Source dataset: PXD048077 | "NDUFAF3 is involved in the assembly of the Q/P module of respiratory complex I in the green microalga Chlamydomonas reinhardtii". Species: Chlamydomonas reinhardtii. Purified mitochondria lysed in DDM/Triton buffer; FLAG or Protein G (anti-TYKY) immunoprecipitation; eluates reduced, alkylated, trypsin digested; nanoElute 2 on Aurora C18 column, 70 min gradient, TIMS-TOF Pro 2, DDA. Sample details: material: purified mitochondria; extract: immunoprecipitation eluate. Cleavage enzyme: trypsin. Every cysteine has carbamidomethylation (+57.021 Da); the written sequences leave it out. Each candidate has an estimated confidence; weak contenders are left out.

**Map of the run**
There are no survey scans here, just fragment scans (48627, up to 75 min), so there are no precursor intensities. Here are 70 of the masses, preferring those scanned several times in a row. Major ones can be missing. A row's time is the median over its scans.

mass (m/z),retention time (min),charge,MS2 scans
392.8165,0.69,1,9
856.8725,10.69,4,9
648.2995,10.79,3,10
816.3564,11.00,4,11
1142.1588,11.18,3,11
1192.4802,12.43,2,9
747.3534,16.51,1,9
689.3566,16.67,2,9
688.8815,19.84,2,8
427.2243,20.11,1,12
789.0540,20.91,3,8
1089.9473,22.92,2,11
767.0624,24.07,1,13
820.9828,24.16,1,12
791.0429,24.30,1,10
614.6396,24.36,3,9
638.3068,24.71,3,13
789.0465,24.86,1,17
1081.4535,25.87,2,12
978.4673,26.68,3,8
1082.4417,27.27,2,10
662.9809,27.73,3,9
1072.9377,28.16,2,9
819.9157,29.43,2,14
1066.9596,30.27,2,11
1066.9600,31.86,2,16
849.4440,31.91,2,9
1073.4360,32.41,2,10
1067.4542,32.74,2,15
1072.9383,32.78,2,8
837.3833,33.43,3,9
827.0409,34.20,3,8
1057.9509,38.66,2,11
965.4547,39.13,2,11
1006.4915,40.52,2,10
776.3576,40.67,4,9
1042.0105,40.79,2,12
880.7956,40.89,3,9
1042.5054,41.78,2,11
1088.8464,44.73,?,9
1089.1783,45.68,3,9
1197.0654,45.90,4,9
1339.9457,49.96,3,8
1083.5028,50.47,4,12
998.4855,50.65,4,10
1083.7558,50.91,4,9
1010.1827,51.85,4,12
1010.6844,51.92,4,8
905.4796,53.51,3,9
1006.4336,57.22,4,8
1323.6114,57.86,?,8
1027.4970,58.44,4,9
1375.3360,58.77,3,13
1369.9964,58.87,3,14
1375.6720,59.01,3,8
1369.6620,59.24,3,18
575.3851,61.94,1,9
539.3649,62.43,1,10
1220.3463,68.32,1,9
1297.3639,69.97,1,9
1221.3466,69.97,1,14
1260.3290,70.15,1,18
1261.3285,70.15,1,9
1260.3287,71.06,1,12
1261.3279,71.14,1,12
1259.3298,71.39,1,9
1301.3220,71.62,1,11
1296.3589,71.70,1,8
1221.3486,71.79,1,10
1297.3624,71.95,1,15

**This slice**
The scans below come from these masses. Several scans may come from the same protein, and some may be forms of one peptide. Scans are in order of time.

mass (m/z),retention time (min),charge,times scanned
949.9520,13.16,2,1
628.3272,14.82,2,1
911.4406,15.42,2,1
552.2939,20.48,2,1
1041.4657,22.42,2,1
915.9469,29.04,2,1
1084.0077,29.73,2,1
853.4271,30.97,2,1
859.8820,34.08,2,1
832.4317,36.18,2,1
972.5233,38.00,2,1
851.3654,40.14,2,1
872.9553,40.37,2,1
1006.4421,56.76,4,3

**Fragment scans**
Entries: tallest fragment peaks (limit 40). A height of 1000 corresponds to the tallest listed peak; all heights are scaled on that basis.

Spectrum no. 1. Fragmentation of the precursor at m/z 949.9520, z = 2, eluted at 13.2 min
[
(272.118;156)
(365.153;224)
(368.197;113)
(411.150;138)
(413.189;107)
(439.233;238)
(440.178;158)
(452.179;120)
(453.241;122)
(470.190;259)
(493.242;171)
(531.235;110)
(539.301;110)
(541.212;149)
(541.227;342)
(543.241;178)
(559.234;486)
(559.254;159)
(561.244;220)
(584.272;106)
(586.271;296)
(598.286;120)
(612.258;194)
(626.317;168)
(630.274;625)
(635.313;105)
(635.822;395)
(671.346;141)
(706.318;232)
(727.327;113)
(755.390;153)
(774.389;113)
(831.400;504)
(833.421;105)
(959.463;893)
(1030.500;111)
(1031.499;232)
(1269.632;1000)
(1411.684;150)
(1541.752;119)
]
Explained peaks: y10 at 774.389, y11 at 831.400, y13 at 959.463, y14 at 1030.500, y17 at 1269.632, y17 2+ at 635.313, y19 at 1411.684, b6 at 559.234, b7 at 630.274, b8 at 727.327, y17-H2O 2+ at 626.317, b5-H2O at 470.190, b6-H2O at 541.227, b7-H2O at 612.258
ID: SAEAEAAPAAAGAGAGAGAGSAGR
Reliability: highly likely, 90%
Alternative assignments: n/a
From: Uncharacterized protein (CHLRE_13g584500v5, A8HUB6)

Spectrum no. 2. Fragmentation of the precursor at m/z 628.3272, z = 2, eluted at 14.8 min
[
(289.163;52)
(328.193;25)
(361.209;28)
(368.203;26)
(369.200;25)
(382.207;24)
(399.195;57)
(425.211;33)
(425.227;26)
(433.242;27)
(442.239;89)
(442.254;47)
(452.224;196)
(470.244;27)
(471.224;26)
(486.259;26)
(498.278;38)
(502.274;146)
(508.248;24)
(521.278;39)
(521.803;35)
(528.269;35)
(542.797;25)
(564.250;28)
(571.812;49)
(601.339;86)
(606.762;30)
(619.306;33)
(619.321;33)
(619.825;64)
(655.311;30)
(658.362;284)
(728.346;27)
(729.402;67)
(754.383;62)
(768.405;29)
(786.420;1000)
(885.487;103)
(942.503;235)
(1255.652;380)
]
Explained peaks: y3 at 289.163, y6 at 502.274, y7 at 601.339, y8 at 658.362, y9 at 729.402, y10 at 786.420, y11 at 885.487, y12 at 942.503, b7 at 470.244, b10 at 655.311, b11 at 754.383, b7-H2O at 452.224, a7 at 442.239, precursor-H2O 2+ at 619.321, precursor-NH3 2+ at 619.825, precursor at 1255.652
ID: GGAGAGVGAGVAAAGGR
Reliability: almost certain, 99%
Alternative assignments: n/a
From: Uncharacterized protein (CHLRE_13g584500v5, A8HUB6)

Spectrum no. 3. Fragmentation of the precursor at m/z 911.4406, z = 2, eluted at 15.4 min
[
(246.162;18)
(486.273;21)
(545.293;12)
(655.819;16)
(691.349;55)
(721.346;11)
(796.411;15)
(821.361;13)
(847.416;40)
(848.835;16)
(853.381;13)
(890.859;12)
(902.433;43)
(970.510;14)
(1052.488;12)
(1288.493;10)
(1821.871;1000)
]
Explained peaks: y9 at 970.510, y12 2+ at 655.819, y13 2+ at 691.349, precursor-H2O 2+ at 902.433, precursor at 1821.871
ID: EVPDAPQDGRPDAVEAR
Reliability: about even, 60%
Alternative assignments: n/a
From: Uncharacterized protein (CHLRE_13g584500v5, A8HUB6), if the peptide is right

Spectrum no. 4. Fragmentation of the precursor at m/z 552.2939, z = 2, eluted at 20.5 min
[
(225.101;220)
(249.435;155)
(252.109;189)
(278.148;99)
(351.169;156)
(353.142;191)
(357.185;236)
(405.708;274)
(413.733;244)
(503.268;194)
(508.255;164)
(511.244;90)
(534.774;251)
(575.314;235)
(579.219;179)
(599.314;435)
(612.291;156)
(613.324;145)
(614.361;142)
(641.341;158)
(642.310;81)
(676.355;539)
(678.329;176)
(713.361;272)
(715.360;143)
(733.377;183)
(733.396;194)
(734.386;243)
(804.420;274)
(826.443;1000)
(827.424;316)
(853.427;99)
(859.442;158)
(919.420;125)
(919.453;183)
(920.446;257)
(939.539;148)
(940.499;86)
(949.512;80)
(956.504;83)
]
Explained peaks: no assignments
ID: not identified

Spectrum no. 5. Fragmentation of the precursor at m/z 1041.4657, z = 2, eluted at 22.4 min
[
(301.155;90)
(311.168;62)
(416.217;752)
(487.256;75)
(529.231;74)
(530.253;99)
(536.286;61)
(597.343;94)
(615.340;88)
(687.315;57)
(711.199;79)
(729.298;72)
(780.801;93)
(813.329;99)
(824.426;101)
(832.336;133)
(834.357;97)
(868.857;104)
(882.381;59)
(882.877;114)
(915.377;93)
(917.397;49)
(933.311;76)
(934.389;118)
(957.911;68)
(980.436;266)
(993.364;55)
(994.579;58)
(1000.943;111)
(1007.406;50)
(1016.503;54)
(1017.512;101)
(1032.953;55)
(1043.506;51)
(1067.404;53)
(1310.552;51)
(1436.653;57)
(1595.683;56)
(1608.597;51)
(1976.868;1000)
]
Explained peaks: y4 at 416.217, y5 at 487.256, y10 at 1067.404, y12 at 1310.552, y15 2+ at 813.329, y17 2+ at 934.389, b14 at 1595.683, b16 2+ at 882.381, b18 at 1976.868, y3-H2O at 301.155, y15-NH3 at 1608.597, y16-H2O 2+ at 868.857, b18-NH3 2+ at 980.436, precursor-NH3 2+ at 1032.953, b16 2+ isotope at 882.877
ID: TLLEGEESRM(+15.99)SGECAPNVS
Reliability: more likely than not, 75%
Alternative assignments: n/a

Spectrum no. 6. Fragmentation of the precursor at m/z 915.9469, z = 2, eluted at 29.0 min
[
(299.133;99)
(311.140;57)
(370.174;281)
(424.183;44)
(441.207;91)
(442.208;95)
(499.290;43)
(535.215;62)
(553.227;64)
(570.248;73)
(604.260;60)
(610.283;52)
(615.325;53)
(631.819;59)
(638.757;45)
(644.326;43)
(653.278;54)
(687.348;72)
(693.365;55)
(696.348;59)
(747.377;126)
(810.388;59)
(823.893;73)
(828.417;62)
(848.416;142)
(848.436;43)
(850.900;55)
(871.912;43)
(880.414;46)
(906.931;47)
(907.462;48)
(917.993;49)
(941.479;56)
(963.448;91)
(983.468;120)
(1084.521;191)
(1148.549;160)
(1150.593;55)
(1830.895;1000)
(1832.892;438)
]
Explained peaks: y6 at 747.377, y7 at 848.416, y8 at 963.448, y10 at 1148.549, y15 2+ at 823.893, b3 at 299.133, b4 at 370.174, b5 at 441.207, b6 at 570.248, b10 at 983.468, b11 at 1084.521, y16-NH3 2+ at 850.900, b5-NH3 at 424.183, b6-NH3 at 553.227, precursor-H2O 2+ at 906.931
ID: (+42.01)-AANAAELGKDTPESTWK
Reliability: almost certain, 99%
Alternative assignments: n/a
From: Peptide-methionine (R)-S-oxide reductase (MSRB2, A8JAR0)

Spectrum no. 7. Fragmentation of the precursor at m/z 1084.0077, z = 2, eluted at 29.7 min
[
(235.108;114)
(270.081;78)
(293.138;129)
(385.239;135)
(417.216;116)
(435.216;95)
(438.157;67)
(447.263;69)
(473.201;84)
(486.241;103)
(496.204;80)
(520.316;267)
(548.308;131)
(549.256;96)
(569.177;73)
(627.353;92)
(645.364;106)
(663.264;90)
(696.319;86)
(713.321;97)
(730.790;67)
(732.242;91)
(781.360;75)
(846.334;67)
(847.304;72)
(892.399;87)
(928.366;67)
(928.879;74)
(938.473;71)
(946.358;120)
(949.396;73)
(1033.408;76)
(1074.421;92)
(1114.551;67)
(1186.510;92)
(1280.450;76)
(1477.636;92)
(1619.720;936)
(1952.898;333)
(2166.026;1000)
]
Explained peaks: y17 at 1619.720, y20 at 1952.898, b4 at 385.239, b5 at 548.308, b6 at 645.364, b11 at 1114.551, y4-NH3 at 417.216, b6-H2O at 627.353, a5 at 520.316, ILGY internal at 447.263, PGPED internal at 496.204
ID: TILGYPGPEDADASTASSTASR
Reliability: about even, 60%
Alternative assignments: n/a
From: Uncharacterized protein (CHLRE_13g584500v5, A8HUB6), if the peptide is right

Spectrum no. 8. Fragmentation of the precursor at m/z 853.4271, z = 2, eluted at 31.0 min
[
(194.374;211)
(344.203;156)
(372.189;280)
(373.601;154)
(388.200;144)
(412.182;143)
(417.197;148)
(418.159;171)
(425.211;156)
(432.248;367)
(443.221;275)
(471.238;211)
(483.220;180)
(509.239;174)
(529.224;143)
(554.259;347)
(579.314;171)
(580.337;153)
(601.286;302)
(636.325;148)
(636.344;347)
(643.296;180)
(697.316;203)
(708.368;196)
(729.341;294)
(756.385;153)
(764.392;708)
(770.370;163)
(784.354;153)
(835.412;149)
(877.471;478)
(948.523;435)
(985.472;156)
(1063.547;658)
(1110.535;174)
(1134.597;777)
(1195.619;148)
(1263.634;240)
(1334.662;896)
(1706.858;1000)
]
Explained peaks: y4 at 432.248, y5 at 579.314, y6 at 636.344, y8 at 764.392, y9 at 877.471, y10 at 948.523, y11 at 1063.547, y12 at 1134.597, y13 at 1263.634, y14 at 1334.662, b5 at 372.189, b6 at 443.221, b8 at 643.296, b6-H2O at 425.211, b7-H2O at 554.259
ID: GTAAAAEADALGAGFTPSK
Reliability: almost certain, 99%
Alternative assignments: n/a
From: Uncharacterized protein (CHLRE_16g657550v5, A0A2K3CTA4)

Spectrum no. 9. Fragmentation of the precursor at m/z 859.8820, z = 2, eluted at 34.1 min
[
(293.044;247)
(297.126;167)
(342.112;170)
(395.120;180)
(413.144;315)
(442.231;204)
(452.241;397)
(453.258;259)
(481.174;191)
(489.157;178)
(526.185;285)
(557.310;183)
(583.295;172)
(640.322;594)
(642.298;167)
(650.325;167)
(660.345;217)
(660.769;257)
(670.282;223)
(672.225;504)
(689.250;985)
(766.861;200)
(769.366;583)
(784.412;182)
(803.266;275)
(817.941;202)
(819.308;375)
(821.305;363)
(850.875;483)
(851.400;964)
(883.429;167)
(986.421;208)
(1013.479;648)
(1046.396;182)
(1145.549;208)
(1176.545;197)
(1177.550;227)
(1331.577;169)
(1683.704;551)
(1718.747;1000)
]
Explained peaks: y5 at 583.295, y6 at 640.322, y7 at 769.366, y9 at 1013.479, y10 at 1176.545, b3-H2O at 297.126, b5-NH3 at 526.185, b6-NH3 at 689.250, b7-H2O at 819.308, precursor-H2O 2+ at 850.875, y10 isotope at 1177.550
ID: QADNNYMLEGMAAYK
Reliability: highly likely, 90%
Alternative assignments: n/a
From: Uncharacterized protein (CHLRE_13g584500v5, A8HUB6)

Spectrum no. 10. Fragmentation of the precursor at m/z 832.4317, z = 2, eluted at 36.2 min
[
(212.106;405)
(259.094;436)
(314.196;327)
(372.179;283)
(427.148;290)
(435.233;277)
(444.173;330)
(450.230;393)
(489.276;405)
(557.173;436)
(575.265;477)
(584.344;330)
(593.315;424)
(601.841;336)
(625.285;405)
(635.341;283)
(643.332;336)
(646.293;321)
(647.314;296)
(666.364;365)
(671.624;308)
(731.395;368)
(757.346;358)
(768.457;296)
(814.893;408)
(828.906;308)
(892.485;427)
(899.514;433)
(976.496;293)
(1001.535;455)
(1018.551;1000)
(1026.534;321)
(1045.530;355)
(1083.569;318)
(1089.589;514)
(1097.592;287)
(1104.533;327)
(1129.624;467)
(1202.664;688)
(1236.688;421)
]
Explained peaks: y5 at 575.265, y6 at 646.293, y9 at 1001.535, b9 at 1018.551, b10 at 1089.589, b11 at 1202.664, b11 2+ at 601.841, b12 2+ at 666.364, y4-H2O at 444.173, y7-NH3 at 757.346
ID: LASYLDKVQALEEAN
Reliability: about even, 60%
Alternative assignments: n/a

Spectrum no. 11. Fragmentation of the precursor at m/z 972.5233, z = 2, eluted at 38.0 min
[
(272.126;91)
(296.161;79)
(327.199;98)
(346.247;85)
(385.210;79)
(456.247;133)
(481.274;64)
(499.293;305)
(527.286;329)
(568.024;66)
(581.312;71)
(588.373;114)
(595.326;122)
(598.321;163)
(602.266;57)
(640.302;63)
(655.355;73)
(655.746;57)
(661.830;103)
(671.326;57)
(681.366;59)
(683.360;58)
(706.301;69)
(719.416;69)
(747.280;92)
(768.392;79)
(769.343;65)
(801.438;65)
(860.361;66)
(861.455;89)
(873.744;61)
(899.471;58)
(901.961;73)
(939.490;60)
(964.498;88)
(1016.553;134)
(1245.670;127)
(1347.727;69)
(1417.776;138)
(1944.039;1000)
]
Explained peaks: y3 at 346.247, y5 at 588.373, y9 at 1016.553, y12 at 1245.670, y14 at 1417.776, y16 2+ at 801.438, b3 at 272.126, b5 at 456.247, b6 at 527.286, b7 at 598.321, b19 2+ at 899.471, b8-H2O at 681.366, b9-H2O at 768.392, a6 at 499.293, precursor at 1944.039, AEAL internal at 385.210
ID: AAEALAATSAAEAVEELKAK
Reliability: almost certain, 99%
Alternative assignments: n/a
From: Flagellar radial spoke protein 2 (RSP2, Q6UBQ3)

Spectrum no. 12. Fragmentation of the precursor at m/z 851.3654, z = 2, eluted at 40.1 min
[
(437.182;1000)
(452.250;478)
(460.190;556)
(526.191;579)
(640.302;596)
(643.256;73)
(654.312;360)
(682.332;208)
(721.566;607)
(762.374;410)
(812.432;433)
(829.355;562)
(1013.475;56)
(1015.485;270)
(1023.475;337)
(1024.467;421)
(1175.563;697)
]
Explained peaks: y4 at 452.250, y6 at 640.302, y9 at 1013.475, b5 at 526.191, MAAY internal at 437.182
ID: (-17.03)-QADNNYMLEGMAAYK
Reliability: highly likely, 90%
Alternative assignments: n/a
From: Uncharacterized protein (CHLRE_13g584500v5, A8HUB6)

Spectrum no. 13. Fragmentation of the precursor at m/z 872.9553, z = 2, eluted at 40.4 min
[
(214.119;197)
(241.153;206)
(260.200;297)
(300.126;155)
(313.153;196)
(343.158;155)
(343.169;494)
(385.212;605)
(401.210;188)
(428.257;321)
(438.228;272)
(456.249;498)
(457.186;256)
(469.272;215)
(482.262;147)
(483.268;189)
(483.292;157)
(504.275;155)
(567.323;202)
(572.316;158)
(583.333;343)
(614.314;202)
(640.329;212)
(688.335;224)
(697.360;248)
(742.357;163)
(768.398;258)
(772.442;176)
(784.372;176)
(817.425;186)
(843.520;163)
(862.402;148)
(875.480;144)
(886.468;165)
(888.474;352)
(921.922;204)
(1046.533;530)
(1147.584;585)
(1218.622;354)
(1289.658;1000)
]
Compared with scan 11, the neutral mass is about 199.14 Da lighter. Shared peaks include scan 11's b5. Moved by the same mass: scan 11's y9 to 817.425 (y7 here), y12 to 1046.533 (y10 here), y14 to 1218.622 (y12 here).
Explained peaks: y2 at 260.200, y7 at 817.425, y8 at 888.474, y10 at 1046.533, y11 at 1147.584, y12 at 1218.622, y13 at 1289.658, b4 at 343.158, b5 at 456.249, b5-H2O at 438.228, b9-H2O at 768.398
ID: AAEALAATSAAEAVEELK
Reliability: highly likely, 90%
Alternative assignments: n/a
From: Flagellar radial spoke protein 2 (RSP2, Q6UBQ3)

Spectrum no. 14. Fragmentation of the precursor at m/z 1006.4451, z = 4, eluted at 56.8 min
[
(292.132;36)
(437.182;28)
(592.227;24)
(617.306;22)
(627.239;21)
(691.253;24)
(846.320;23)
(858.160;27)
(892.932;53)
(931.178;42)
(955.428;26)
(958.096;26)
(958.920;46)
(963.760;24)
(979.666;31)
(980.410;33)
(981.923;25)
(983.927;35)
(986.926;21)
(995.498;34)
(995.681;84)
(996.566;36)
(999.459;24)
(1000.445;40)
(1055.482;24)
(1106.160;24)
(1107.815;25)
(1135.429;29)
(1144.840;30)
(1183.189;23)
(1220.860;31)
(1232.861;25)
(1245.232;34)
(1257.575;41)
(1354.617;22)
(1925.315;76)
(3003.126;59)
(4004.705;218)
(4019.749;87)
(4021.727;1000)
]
Explained peaks: no assignments
ID: no confident match

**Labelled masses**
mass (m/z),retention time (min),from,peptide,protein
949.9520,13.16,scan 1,SAEAEAAPAAAGAGAGAGAGSAGR,Uncharacterized protein (A8HUB6)
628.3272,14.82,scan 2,GGAGAGVGAGVAAAGGR,Uncharacterized protein (A8HUB6)
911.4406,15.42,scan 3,EVPDAPQDGRPDAVEAR (uncertain),"Uncharacterized protein (A8HUB6), if the peptide is right"
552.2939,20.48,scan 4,unknown,-
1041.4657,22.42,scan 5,TLLEGEESRM(+15.99)SGECAPNVS (uncertain),-
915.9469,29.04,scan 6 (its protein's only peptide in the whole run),(+42.01)-AANAAELGKDTPESTWK,MSRB2 (rests on one peptide)
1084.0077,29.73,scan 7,TILGYPGPEDADASTASSTASR (uncertain),"Uncharacterized protein (A8HUB6), if the peptide is right"
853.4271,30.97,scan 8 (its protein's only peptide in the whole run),GTAAAAEADALGAGFTPSK,Uncharacterized protein (A0A2K3CTA4) (rests on one peptide)
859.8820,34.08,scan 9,QADNNYMLEGMAAYK,Uncharacterized protein (A8HUB6)
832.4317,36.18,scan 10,LASYLDKVQALEEAN (uncertain),-
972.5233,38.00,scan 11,AAEALAATSAAEAVEELKAK,RSP2
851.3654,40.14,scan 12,(-17.03)-QADNNYMLEGMAAYK,Uncharacterized protein (A8HUB6)
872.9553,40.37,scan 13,AAEALAATSAAEAVEELK,RSP2
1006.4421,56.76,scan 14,unknown,-

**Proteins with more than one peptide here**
- Scans 1, 2, 9 and 12: 3 peptides of Uncharacterized protein (CHLRE_13g584500v5, A8HUB6). These scans cover residues 169-183 and 204-244 of its 248 residues. Scans 3 and 7 may belong here too.
- Scans 11 and 13: 2 peptides of Flagellar radial spoke protein 2 (RSP2, Q6UBQ3). These scans cover residues 330-349 of its 738 residues.